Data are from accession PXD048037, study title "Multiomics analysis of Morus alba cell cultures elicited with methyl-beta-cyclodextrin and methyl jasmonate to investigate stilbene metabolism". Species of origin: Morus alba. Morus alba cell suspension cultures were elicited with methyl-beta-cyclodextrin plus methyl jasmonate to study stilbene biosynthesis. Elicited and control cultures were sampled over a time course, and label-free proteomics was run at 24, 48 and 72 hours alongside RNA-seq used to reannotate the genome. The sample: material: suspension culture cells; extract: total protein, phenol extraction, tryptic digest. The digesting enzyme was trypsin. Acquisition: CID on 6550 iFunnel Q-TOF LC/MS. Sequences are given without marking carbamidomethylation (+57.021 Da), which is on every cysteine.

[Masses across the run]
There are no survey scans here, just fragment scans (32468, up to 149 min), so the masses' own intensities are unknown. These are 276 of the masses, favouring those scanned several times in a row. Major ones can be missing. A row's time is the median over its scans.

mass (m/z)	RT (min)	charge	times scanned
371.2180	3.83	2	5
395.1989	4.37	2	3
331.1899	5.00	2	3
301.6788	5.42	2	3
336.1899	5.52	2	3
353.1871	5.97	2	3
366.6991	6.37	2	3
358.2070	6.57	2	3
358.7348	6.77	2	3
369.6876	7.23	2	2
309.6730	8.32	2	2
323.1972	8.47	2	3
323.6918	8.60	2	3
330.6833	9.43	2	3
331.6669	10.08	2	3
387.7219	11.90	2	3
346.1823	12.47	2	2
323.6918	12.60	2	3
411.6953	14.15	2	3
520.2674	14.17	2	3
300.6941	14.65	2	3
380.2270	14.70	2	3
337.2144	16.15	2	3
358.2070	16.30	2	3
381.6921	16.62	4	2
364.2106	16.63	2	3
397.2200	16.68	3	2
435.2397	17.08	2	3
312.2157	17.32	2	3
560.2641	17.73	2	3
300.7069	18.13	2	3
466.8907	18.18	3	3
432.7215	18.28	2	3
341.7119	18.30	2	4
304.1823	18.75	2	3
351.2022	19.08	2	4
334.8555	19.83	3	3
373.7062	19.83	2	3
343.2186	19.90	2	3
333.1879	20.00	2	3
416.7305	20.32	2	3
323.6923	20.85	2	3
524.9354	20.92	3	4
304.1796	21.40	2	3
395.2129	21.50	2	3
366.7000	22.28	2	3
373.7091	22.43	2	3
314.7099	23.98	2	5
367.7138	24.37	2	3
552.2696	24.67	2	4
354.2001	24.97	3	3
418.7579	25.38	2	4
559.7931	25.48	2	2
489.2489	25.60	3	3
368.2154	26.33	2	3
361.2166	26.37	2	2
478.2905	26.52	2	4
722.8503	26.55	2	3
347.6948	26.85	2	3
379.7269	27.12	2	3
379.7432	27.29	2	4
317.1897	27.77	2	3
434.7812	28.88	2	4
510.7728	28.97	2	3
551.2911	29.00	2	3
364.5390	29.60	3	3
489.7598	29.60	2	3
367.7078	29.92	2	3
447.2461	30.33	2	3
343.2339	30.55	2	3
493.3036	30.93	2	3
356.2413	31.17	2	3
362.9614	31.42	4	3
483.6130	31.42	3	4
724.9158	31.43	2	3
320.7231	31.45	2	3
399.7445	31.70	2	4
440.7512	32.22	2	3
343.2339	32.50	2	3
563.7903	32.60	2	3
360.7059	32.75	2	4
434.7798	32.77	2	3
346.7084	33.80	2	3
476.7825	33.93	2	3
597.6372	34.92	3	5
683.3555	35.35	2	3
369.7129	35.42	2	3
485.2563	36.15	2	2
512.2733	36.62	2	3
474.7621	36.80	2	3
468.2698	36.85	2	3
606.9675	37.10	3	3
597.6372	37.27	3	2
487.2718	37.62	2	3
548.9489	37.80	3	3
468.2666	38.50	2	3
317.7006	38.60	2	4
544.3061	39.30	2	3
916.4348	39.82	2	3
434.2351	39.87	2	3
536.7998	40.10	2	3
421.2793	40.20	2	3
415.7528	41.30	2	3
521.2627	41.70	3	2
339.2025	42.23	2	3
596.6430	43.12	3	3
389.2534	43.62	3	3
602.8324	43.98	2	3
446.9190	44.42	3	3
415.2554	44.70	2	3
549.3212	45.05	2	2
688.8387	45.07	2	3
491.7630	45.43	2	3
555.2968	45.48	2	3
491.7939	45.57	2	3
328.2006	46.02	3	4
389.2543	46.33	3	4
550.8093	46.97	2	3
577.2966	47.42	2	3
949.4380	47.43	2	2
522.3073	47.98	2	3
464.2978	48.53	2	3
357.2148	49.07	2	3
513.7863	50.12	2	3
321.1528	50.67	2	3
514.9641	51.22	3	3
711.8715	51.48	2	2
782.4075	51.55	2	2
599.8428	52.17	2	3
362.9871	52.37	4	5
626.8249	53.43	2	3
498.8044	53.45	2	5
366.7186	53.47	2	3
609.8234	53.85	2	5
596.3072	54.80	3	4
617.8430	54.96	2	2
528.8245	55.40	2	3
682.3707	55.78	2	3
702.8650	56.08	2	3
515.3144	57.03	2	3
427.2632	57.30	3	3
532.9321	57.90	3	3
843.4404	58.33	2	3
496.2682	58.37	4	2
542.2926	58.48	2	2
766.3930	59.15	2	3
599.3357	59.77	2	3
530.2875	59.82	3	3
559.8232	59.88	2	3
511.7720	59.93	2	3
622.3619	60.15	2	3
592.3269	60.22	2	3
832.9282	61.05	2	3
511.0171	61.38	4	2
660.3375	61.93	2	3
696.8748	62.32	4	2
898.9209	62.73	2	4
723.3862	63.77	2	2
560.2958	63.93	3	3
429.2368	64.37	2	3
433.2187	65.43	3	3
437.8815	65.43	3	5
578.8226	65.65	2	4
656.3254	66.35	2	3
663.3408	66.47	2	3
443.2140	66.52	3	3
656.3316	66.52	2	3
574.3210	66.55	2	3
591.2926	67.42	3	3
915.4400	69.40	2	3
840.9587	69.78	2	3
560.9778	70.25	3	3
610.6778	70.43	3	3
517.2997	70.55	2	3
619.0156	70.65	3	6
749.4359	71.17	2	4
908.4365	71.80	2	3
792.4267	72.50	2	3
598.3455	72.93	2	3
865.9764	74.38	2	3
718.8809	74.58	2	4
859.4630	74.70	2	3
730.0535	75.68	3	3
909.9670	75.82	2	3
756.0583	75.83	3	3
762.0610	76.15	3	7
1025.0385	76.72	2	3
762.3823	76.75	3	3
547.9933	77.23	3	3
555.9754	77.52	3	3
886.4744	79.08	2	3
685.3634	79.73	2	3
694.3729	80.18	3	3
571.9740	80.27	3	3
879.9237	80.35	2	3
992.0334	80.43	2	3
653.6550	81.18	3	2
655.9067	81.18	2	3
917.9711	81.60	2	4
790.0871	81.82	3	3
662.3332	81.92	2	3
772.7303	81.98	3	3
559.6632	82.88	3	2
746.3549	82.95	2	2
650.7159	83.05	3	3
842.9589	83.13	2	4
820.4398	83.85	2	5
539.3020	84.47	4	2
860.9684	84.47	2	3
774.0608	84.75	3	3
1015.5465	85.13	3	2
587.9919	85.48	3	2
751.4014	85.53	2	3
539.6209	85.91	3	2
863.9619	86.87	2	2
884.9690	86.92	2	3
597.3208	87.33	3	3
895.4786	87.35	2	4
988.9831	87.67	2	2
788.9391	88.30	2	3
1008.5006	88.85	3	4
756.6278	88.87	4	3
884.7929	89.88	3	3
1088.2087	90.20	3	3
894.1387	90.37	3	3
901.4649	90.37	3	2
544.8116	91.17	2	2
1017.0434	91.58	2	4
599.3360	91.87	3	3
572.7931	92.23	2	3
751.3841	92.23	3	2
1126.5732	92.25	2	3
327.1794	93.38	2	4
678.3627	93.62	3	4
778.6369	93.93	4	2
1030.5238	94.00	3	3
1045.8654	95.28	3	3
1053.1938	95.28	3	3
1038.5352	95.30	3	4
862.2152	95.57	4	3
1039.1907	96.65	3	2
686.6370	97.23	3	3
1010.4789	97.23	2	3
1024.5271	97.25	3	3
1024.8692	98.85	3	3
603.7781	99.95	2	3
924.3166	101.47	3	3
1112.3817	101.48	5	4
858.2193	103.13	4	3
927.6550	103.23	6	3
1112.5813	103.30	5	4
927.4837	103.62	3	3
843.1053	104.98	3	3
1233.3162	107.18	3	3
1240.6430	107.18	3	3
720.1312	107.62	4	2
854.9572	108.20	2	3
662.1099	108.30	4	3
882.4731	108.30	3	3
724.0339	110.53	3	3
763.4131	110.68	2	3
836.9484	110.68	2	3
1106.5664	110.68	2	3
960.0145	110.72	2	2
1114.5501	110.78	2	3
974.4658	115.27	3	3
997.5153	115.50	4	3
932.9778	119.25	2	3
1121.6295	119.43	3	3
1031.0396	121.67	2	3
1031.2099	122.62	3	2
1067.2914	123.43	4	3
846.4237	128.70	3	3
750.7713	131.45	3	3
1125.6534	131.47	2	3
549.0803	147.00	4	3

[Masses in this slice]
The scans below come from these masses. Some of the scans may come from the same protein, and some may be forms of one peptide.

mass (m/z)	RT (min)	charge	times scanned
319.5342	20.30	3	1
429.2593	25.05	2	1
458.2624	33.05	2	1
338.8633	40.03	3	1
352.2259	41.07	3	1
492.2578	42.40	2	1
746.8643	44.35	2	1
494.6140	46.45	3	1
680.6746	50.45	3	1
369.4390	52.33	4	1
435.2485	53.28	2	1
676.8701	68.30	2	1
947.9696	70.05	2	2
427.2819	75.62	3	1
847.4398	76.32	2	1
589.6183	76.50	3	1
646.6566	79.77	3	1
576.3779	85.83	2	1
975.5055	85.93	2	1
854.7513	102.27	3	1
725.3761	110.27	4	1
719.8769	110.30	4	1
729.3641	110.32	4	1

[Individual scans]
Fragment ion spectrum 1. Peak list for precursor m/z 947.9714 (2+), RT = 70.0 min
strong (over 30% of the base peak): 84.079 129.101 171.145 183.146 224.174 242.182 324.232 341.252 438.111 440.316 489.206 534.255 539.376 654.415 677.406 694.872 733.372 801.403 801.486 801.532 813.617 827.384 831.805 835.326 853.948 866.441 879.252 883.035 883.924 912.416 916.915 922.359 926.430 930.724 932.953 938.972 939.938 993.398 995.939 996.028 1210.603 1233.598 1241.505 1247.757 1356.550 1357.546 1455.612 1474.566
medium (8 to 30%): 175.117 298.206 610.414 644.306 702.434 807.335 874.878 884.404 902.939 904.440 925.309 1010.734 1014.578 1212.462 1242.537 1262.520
Fragment ions:
175.117,y1+
835.326,y6+
922.359,y7+
993.398,y8+
1241.505,y10+
1356.550,y11+
1455.612,y12+
827.384,y14++
883.924,y15++
242.182,b2+
341.252,b3+
440.316,b4+
654.415,b6+
801.486,b7+
224.174,b2-H2O+
324.232,b3-NH3+
938.972,precursor-H2O++
1357.546,y11+ isotope
Candidates:
1) KLVVVDFTASWCGPCR - 99%

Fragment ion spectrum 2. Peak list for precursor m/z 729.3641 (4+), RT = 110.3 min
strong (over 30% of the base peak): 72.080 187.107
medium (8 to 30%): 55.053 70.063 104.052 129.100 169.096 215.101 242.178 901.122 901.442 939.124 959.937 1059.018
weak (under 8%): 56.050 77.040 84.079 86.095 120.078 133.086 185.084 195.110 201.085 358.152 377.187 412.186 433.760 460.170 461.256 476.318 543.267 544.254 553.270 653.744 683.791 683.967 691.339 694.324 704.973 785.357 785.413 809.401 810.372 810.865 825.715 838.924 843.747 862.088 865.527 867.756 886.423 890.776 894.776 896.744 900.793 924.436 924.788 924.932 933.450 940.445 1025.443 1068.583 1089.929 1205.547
Fragment ions: none
Candidates: not identified

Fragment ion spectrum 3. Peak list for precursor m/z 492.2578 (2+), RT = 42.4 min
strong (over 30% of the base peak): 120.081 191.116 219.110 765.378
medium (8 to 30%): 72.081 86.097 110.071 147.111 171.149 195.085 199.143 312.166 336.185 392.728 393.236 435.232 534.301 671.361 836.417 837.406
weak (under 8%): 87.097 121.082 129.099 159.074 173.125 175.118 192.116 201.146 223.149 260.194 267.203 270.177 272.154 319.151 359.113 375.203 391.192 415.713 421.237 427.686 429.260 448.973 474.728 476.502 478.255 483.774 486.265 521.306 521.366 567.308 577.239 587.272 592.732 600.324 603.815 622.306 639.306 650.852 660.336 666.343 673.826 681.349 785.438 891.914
Fragment ions: none
Candidates: unidentified

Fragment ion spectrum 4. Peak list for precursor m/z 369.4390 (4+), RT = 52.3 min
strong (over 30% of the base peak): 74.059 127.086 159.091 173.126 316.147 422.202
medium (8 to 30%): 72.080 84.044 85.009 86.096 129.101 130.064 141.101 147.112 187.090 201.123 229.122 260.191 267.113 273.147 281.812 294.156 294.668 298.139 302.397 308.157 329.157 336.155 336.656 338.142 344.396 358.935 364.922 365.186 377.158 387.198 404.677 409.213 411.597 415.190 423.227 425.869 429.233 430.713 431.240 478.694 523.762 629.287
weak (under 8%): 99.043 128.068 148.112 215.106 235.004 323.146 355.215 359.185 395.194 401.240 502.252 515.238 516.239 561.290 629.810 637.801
Fragment ions:
147.112,y1+
74.059,y1++
423.227,y3+
430.713,y6++
523.762,y7++
387.198,y8+++
637.801,y9++
201.123,b2+
316.147,b3+
429.233,b4+
129.101,y1-H2O+
336.155,y5-H2O++
336.656,y5-NH3++
422.202,y6-NH3++
515.238,y7-NH3++
629.287,y9-NH3++
298.139,b3-H2O+
173.126,a2+
365.186,precursor-NH3++++
72.080,imm V
84.044,imm E-H2O
86.096,imm L/I
159.091,imm W
Candidates:
1) TVDLWK(carb)EHFEK - 85%
2) none of these - 15%

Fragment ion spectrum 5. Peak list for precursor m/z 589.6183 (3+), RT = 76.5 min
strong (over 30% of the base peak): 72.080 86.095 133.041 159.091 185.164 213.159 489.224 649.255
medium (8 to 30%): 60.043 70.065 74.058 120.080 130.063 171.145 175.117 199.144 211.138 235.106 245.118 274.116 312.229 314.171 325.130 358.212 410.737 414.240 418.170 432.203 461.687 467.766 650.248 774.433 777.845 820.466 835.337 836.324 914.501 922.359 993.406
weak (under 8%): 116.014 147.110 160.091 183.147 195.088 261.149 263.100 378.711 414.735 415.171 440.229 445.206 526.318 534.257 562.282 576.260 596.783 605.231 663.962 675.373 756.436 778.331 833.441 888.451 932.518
Against scan 1, the neutral mass is about 128.10 Da lighter. Recurring here: that scan's y1+, y6+, y7+ and y8+. Moved by the same mass: that scan's b3+ to 213.159 (b2+ here), b4+ to 312.229 (b3+ here), b6+ to 526.318 (b5+ here).
Fragment ions:
175.117,y1+
432.203,y3+
489.224,y4+
245.118,y4++
649.255,y5+
325.130,y5++
835.337,y6+
418.170,y6++
922.359,y7+
461.687,y7++
993.406,y8+
777.845,y13++
213.159,b2+
312.229,b3+
526.318,b5+
774.433,b7+
932.518,b9+
415.171,y3-NH3+
756.436,b7-H2O+
914.501,b9-H2O+
185.164,a2+
199.144,VV internal
235.106,DF-CO internal
263.100,DF internal
314.171,VVD internal
60.043,imm S
70.065,imm P
72.080,imm V
86.095,imm L/I
120.080,imm F
159.091,imm W
Candidates:
1) LVVVDFTASWCGPCR - 99%

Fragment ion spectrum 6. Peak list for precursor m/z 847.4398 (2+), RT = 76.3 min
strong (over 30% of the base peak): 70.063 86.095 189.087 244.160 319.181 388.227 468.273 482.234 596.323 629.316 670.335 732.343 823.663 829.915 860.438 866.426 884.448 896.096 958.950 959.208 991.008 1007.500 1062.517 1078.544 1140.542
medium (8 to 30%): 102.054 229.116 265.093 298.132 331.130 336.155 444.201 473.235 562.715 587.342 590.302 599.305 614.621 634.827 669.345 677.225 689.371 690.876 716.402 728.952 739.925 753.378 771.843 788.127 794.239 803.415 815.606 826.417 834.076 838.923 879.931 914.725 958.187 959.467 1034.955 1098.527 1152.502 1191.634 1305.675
Fragment ions:
388.227,y4+
590.302,y6+
689.371,y7+
803.415,y8+
860.438,y9+
1007.500,y10+
1078.544,y11+
1191.634,y12+
596.323,y12++
1305.675,y13+
189.087,b2+
599.305,b6-NH3+
669.345,b7-H2O+
670.335,b7-NH3+
838.923,precursor-NH3++
86.095,imm L/I
Candidates:
1) STLSNLAFGNVMAAAAR - 99%

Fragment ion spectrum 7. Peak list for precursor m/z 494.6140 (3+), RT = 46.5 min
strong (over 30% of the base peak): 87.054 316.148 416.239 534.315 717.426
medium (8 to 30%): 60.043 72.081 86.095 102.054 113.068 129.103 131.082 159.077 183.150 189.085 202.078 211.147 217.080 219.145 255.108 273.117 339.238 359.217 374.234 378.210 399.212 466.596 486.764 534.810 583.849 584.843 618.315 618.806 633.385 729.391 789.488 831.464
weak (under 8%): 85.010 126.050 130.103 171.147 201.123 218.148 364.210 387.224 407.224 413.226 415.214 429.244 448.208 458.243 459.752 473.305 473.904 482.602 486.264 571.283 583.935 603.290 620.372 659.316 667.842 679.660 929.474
Fragment ions:
448.208,y4+
729.391,y7+
429.244,y8++
534.315,y10++
583.849,y11++
633.385,y12++
217.080,b2+
316.148,b3+
415.214,b4+
273.117,y2-NH3+
60.043,a1+
189.085,a2+
387.224,a4+
339.238,PLK internal
72.081,imm V
86.095,imm L/I
102.054,imm E
Candidates:
1) SEVVPLKPLASADR - 90%
Probably mixed in: ASNPFVNLK [z=2] - b2+ 159.077, y4+ 473.305, y5+ 620.372, y6+ 717.426, y7+ 831.464

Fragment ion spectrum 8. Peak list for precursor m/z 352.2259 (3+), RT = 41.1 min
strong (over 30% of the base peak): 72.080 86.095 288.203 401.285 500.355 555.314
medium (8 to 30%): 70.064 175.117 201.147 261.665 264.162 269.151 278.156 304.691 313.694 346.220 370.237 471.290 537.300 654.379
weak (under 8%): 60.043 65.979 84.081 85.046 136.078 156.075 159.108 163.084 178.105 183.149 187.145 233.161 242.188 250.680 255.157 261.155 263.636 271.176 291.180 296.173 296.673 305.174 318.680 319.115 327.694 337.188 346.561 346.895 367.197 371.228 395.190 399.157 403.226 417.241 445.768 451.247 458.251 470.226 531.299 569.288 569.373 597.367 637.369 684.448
Fragment ions:
175.117,y1+
288.203,y2+
401.285,y3+
201.147,y3++
500.355,y4+
250.680,y4++
555.314,b5+
278.156,b5++
654.379,b6+
327.694,b6++
271.176,y2-NH3+
163.084,b3-NH3++
537.300,b5-H2O+
269.151,b5-H2O++
346.220,precursor-H2O+++
72.080,imm V
86.095,imm L/I
Candidates:
1) GQRRGVLIR - 80%
2) none of these - 20%

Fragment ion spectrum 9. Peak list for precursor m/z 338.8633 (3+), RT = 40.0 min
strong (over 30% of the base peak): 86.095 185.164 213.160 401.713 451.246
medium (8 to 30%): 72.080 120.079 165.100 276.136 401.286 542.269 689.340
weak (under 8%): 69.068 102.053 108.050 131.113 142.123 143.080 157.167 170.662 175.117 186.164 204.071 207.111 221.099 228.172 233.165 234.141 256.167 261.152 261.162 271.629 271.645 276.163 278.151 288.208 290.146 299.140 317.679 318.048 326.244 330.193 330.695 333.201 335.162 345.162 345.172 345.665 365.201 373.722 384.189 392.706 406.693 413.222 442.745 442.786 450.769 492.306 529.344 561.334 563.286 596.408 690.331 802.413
Fragment ions:
175.117,y1+
276.163,y2+
413.222,y3+
542.269,y4+
689.340,y5+
345.172,y5++
802.413,y6+
401.713,y6++
451.246,y7++
213.160,b2+
326.244,b3+
392.706,y6-H2O++
185.164,a2+
72.080,imm V
86.095,imm L/I
102.053,imm E
120.079,imm F
Candidates:
1) LVLFEHTR - 99%

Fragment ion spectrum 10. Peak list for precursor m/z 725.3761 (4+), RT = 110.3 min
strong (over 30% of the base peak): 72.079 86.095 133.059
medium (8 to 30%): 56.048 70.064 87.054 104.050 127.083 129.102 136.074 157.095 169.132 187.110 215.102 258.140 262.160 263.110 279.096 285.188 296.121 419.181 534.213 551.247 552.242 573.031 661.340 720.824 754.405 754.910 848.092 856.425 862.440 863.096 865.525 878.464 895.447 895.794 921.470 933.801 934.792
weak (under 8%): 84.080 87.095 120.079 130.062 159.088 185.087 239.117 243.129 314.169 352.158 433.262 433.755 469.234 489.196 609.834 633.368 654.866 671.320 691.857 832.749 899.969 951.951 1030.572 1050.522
Fragment ions:
865.525,y7+
433.262,y7++
1050.522,y18++
862.440,y22+++
895.447,y23+++
933.801,y24+++
215.102,b2+
314.169,b3+
671.320,b6+
951.951,b17++
129.102,y1-H2O+
878.464,b8-H2O+
187.110,a2+
70.064,imm P
72.079,imm V
84.080,imm K-NH3
86.095,imm L/I
104.050,imm M
120.079,imm F
159.088,imm W
Candidates:
1) VDVDELKPVAAEWEVEAMPTFLFLK with a sodium ion in place of a proton (+21.982 Da); the site is not settled - 40%
2) none of these - 60%

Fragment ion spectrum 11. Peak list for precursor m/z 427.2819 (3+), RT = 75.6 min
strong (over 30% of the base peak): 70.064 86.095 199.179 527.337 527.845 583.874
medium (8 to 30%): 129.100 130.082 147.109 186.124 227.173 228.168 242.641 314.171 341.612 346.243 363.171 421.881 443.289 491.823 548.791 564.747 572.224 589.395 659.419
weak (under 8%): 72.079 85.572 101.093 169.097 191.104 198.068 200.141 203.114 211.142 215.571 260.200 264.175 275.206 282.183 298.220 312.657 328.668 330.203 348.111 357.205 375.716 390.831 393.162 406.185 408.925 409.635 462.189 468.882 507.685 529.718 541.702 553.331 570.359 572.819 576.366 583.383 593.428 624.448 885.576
Fragment ions:
147.109,y1+
275.206,y2+
346.243,y3+
659.419,y6+
330.203,y6++
885.576,y8+
443.289,y8++
491.823,y9++
527.337,y10++
583.874,y11++
227.173,b2+
129.100,y1-H2O+
570.359,y5-H2O+
199.179,a2+
169.097,AP internal
211.142,PI internal
314.171,LAE internal
70.064,imm P
86.095,imm L/I
Candidates:
1) LIAPILAELAKK - 99%

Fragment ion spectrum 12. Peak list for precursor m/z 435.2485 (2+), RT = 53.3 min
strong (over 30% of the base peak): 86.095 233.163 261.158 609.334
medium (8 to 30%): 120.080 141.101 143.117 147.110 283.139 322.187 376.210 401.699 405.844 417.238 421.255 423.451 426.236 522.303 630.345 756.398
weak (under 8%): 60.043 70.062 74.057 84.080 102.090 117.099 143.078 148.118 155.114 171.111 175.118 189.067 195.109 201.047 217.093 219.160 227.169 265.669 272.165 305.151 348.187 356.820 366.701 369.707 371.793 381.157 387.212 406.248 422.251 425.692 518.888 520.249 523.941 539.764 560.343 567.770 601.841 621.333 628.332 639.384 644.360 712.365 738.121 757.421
Fragment ions:
175.118,y1+
322.187,y2+
421.255,y3+
522.303,y4+
609.334,y5+
756.398,y6+
261.158,b2+
348.187,b3+
233.163,a2+
426.236,precursor-H2O++
60.043,imm S
86.095,imm L/I
120.080,imm F
Candidates:
1) LFSTVFR - 99%

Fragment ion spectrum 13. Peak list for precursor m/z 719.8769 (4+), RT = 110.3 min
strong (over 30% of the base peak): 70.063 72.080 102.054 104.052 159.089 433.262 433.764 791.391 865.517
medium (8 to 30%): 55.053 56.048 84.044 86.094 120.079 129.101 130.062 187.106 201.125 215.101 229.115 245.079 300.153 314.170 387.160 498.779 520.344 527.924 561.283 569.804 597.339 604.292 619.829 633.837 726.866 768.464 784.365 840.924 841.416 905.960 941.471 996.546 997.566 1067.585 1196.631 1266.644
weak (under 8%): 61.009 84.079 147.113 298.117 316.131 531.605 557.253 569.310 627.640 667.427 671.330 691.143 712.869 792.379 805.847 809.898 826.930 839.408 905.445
Fragment ions:
147.113,y1+
520.344,y4+
667.427,y5+
768.464,y6+
865.517,y7+
433.262,y7++
996.546,y8+
498.779,y8++
1067.585,y9+
1196.631,y10+
712.869,y12++
905.960,y15++
941.471,y16++
215.101,b2+
314.170,b3+
671.330,b6+
569.310,b11++
1266.644,b12+
633.837,b12++
726.866,b13++
791.391,b14++
840.924,b15++
905.445,b16++
129.101,y1-H2O+
187.106,a2+
229.115,EV internal
298.117,EW-H2O internal
300.153,VEA internal
316.131,EW internal
70.063,imm P
72.080,imm V
84.044,imm E-H2O
84.079,imm K-NH3
86.094,imm L/I
102.054,imm E
104.052,imm M
120.079,imm F
159.089,imm W
433.764,y7++ isotope
Candidates:
1) VDVDELKPVAAEWEVEAMPTFLFLK - 99%

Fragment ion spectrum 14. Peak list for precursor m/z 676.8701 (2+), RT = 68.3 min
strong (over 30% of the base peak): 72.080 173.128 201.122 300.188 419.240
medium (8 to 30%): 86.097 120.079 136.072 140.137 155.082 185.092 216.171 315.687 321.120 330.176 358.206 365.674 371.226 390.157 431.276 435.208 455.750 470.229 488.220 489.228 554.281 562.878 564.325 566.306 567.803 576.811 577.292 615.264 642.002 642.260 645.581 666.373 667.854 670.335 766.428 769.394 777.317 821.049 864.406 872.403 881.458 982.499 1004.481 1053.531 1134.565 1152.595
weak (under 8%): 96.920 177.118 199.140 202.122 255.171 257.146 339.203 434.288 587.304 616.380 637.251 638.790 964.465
Fragment ions:
419.240,y3+
566.306,y4+
766.428,y6+
881.458,y7+
982.499,y8+
1053.531,y9+
1152.595,y10+
576.811,y10++
201.122,b2+
300.188,b3+
371.226,b4+
587.304,b6+
567.803,y10-H2O++
670.335,b7-H2O+
769.394,b8-H2O+
173.128,a2+
667.854,precursor-H2O++
72.080,imm V
120.079,imm F
Candidates:
1) TVVATDTVFPFR - 90%

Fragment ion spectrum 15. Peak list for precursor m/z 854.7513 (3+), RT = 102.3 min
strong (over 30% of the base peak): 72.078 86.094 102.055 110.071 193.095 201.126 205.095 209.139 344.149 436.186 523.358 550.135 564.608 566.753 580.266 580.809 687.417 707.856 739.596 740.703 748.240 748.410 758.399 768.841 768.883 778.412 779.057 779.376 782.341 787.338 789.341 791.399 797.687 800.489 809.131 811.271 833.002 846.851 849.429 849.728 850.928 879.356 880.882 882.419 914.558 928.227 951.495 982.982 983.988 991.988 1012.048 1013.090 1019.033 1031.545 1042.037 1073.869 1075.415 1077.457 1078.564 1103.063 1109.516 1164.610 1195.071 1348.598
Fragment ions:
687.417,y6+
800.489,y7+
914.558,y8+
791.399,y15++
991.988,y19++
344.149,b3+
580.266,b5+
1109.516,b11+
789.341,b15++
982.982,y19-H2O++
201.126,a2+
72.078,imm V
86.094,imm L/I
110.071,imm H
Candidates:
1) IDDHVACAVAGIMSDANILINTAR, carrying a sodium ion in place of a proton (+21.982 Da) at an undetermined site - 40%
2) none of these - 60%

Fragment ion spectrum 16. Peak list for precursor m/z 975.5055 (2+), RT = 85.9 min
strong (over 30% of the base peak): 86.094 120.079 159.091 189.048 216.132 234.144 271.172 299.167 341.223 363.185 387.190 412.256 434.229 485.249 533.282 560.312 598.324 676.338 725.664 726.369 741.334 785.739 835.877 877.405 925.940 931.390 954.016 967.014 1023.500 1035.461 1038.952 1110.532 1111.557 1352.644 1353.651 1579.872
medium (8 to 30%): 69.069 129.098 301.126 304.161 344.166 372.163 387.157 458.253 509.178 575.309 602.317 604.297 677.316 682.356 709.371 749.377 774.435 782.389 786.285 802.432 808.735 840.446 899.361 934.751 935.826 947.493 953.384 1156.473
Fragment ions:
234.144,y2+
363.185,y3+
434.229,y4+
533.282,y5+
1023.500,y9+
1110.532,y10+
1352.644,y12+
301.126,b3+
372.163,b4+
485.249,b5+
598.324,b6+
840.446,b8+
216.132,y2-H2O+
602.317,y6-H2O+
709.371,b7-H2O+
344.166,a4+
299.167,GGAL internal
86.094,imm L/I
120.079,imm F
159.091,imm W
1353.651,y12+ isotope
Candidates:
1) WGGALLELSQFQSVAESK - 99%

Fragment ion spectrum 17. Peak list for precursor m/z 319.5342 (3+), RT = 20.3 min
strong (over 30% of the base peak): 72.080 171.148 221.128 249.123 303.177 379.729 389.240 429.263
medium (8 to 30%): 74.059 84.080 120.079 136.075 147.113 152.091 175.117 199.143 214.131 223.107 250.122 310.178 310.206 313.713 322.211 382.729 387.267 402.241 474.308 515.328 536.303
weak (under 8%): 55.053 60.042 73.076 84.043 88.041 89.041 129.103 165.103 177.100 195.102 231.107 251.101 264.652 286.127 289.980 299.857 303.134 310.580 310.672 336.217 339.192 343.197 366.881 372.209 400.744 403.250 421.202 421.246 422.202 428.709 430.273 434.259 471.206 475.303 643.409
Fragment ions:
175.117,y1+
303.177,y3+
152.091,y3++
402.241,y4+
515.328,y5+
643.409,y6+
322.211,y6++
379.729,y7++
429.263,y8++
199.143,b2+
382.729,b8-H2O++
171.148,a2+
343.197,VDK internal
72.080,imm V
84.080,imm K-NH3
Candidates:
1) VVDKLVGAR - 99%

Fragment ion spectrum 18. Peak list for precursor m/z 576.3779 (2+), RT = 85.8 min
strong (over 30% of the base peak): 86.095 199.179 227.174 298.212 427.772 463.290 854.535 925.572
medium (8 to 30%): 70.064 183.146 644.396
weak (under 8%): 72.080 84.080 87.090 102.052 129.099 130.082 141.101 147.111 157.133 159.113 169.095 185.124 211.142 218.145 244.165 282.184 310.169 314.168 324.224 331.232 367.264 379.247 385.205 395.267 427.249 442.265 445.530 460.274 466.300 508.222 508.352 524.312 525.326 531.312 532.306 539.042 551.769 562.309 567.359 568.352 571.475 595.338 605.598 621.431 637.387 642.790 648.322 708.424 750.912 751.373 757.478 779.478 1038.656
Against scan 11, the neutral mass is about 128.08 Da lighter. Recurring here: that scan's b2+ and y1+. Moved by the same mass, divided by the ion's charge: scan 11's y8+ to 757.478 (y7+ here), y8++ to 379.247 (y7++ here), y9++ to 427.772 (y8++ here), y10++ to 463.290 (y9++ here).
Fragment ions:
147.111,y1+
331.232,y3+
460.274,y4+
531.312,y5+
644.396,y6+
757.478,y7+
379.247,y7++
854.535,y8+
427.772,y8++
925.572,y9+
463.290,y9++
1038.656,y10+
227.174,b2+
298.212,b3+
395.267,b4+
508.352,b5+
621.431,b6+
442.265,y4-H2O+
199.179,a2+
567.359,precursor-H2O++
141.101,AP-CO internal
169.095,AP internal
211.142,PI internal
314.168,LAE internal
385.205,AELA internal
637.387,PILAEL internal
70.064,imm P
84.080,imm K-NH3
86.095,imm L/I
Candidates:
1) LIAPILAELAK - 90%

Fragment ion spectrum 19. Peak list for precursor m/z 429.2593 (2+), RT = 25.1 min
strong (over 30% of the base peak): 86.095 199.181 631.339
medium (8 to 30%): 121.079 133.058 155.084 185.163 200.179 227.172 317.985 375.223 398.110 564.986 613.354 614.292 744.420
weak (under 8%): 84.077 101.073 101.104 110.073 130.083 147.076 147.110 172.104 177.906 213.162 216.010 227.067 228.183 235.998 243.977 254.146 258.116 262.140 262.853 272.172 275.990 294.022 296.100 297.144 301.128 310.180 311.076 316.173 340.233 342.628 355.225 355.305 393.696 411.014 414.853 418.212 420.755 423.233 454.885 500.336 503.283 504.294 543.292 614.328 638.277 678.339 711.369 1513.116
Fragment ions:
147.110,y1+
262.140,y2+
375.223,y3+
503.283,y4+
631.339,y5+
316.173,y5++
744.420,y6+
227.172,b2+
199.181,a2+
86.095,imm L/I
Candidates:
1) ILQQLDK - 99%

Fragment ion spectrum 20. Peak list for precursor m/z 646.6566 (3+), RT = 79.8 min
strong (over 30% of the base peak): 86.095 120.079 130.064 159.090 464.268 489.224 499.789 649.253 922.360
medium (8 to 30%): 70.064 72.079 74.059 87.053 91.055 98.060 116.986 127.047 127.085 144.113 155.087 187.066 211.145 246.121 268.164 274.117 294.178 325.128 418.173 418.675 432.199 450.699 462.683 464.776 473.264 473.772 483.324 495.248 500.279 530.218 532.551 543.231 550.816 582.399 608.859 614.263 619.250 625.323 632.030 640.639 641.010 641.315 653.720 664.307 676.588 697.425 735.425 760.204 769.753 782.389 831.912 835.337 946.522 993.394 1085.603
Compared with scan 1, the neutral mass is about 43.02 Da heavier. The peaks in common include that scan's y6+, y7+ and y8+. Moved by the same mass: that scan's b4+ to 483.324, b6+ to 697.425.
Fragment ions:
432.199,y3+
489.224,y4+
649.253,y5+
325.128,y5++
835.337,y6+
418.173,y6++
922.360,y7+
993.394,y8+
483.324,b4+
582.399,b5+
697.425,b6+
268.164,b2-NH3+
464.268,b8-H2O++
499.789,b9-H2O++
500.279,b9-NH3++
1085.603,b10-H2O+
144.113,a1+
640.639,precursor-H2O+++
246.121,SW-CO internal
274.117,SW internal
70.064,imm P
72.079,imm V
74.059,imm T
86.095,imm L/I
120.079,imm F
159.090,imm W
Candidates:
1) K(carb)LVVVDFTASWCGPCR - 85%
2) (carb)-KLVVVDFTASWCGPCR - 5%

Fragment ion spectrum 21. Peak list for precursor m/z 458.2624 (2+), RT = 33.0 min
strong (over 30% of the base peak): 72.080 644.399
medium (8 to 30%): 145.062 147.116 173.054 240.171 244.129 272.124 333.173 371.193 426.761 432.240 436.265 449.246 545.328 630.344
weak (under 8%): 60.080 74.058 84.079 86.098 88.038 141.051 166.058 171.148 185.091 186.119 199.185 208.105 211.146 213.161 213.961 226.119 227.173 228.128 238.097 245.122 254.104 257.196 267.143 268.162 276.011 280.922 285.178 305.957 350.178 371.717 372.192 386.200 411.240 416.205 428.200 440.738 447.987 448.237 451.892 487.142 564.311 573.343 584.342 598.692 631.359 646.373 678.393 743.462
Fragment ions:
333.173,y3+
432.240,y4+
545.328,y5+
644.399,y6+
743.462,y7+
173.054,b2+
272.124,b3+
371.193,b4+
88.038,a1+
145.062,a2+
244.129,a3+
213.161,VL internal
72.080,imm V
86.098,imm L/I
Candidates:
1) DGVVLVGEK - 99%

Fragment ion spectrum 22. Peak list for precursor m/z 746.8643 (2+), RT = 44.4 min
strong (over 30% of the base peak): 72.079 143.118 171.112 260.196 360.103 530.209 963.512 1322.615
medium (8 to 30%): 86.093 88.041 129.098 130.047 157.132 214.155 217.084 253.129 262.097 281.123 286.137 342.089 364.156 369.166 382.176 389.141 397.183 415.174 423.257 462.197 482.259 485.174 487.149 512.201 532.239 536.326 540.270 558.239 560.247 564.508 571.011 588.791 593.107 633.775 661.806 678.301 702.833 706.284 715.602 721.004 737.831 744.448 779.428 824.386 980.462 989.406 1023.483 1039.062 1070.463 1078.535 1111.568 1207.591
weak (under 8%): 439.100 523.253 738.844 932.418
Fragment ions:
260.196,y2+
423.257,y3+
779.428,y6+
963.512,y8+
482.259,y8++
1078.535,y9+
1207.591,y10+
1322.615,y11+
661.806,y11++
171.112,b2+
286.137,b3+
415.174,b4+
530.209,b5+
1070.463,b10+
702.833,y12-NH3++
512.201,b5-H2O+
143.118,a2+
342.089,DED-H2O internal
360.103,DED internal
72.079,imm V
Candidates:
1) AVDEDPSNELYLK - 99%

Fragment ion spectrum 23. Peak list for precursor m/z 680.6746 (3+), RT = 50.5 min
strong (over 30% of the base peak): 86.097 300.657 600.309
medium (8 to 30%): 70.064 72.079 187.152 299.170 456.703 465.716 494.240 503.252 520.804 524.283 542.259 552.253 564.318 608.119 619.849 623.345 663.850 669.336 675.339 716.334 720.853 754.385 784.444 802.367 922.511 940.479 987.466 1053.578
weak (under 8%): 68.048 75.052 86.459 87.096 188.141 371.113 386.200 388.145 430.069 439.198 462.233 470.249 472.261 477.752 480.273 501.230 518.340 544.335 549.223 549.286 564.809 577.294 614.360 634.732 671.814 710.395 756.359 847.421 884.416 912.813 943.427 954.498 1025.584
Fragment ions:
503.252,y5+
600.309,y6+
300.657,y6++
802.367,y8+
465.716,y9++
987.466,y10+
524.283,b5+
623.345,b6+
754.385,b7+
940.479,b9+
1053.578,b10+
720.853,b14++
456.703,y9-H2O++
542.259,y11-NH3++
1025.584,a10+
299.170,LGQ internal
386.200,LGQS internal
388.145,GQSD internal
70.064,imm P
72.079,imm V
86.097,imm L/I
Candidates:
1) VSTVHVMSVLGQSDPPSSGR - 90%

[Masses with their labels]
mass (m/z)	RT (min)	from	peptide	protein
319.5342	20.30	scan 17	VVDKLVGAR	Thioredoxin H-type 1 (W9S3Z3)
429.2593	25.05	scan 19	ILQQLDK	Nuclear pore complex protein (W9QKS5)
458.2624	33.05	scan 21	DGVVLVGEK	Proteasome subunit alpha type (W9R3I6)
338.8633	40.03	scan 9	LVLFEHTR	Mitochondrial import receptor subunit TOM20 (W9SL37)
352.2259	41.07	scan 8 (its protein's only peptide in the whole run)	GQRRGVLIR (uncertain)	Uncharacterized protein (W9R8X0), if the peptide is right (rests on one peptide)
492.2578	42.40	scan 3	no label	-
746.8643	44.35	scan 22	AVDEDPSNELYLK	Mitochondrial import receptor subunit TOM20 (W9SL37)
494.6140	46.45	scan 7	SEVVPLKPLASADR	Nuclear pore complex protein (W9QKS5)
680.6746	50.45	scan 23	VSTVHVMSVLGQSDPPSSGR	glucan endo-1,3-beta-D-glucosidase (W9SMB5)
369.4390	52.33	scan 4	TVDLWK(carb)EHFEK	Thioredoxin H-type 1 (W9S3Z3)
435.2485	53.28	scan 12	LFSTVFR	Nuclear pore complex protein (W9QKS5)
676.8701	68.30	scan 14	TVVATDTVFPFR	Membrane-associated 30 kDa protein (W9REV4)
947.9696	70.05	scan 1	KLVVVDFTASWCGPCR	Thioredoxin H-type 1 (W9S3Z3)
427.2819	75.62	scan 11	LIAPILAELAKK	Thioredoxin H-type 1 (W9S3Z3)
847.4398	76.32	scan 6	STLSNLAFGNVMAAAAR	Thioredoxin domain-containing protein (W9R3C2)
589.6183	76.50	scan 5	LVVVDFTASWCGPCR	Thioredoxin H-type 1 (W9S3Z3)
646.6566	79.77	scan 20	K(carb)LVVVDFTASWCGPCR (site uncertain)	Thioredoxin H-type 1 (W9S3Z3)
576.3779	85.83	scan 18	LIAPILAELAK	Thioredoxin H-type 1 (W9S3Z3)
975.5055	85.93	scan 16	WGGALLELSQFQSVAESK	Mitochondrial import receptor subunit TOM20 (W9SL37)
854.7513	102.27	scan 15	IDDHVACAVAGIMSDANILINTAR and a sodium ion in place of a proton (+21.982 Da), position not fixed by the fragments (only a guess)	Proteasome subunit alpha type (W9R3I6), if the peptide is right
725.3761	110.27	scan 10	VDVDELKPVAAEWEVEAMPTFLFLK + a sodium ion in place of a proton (+21.982 Da) (site open) (only a guess)	Thioredoxin H-type 1 (W9S3Z3), if the peptide is right
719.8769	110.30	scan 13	VDVDELKPVAAEWEVEAMPTFLFLK	Thioredoxin H-type 1 (W9S3Z3)
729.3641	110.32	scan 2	no label	-

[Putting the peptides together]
- Scans 1, 4, 5, 11, 13, 17, 18 and 20: 7 peptides of Thioredoxin H-type 1 (L484_021898, W9S3Z3, Morus notabilis). These scans cover residues 71-81, 87-114, 123-147 and 151-159 of its 174 residues. Scan 10 may belong here too.
- Scans 7, 12 and 19: 3 peptides of Nuclear pore complex protein (L484_012581, W9QKS5, Morus notabilis). These scans cover residues 73-79, 171-184 and 443-449 of its 1411 residues.
- Scans 9, 16 and 22: 3 peptides of Mitochondrial import receptor subunit TOM20 (L484_001647, W9SL37, Morus notabilis). These scans cover residues 11-18, 38-55 and 113-125 of its 203 residues.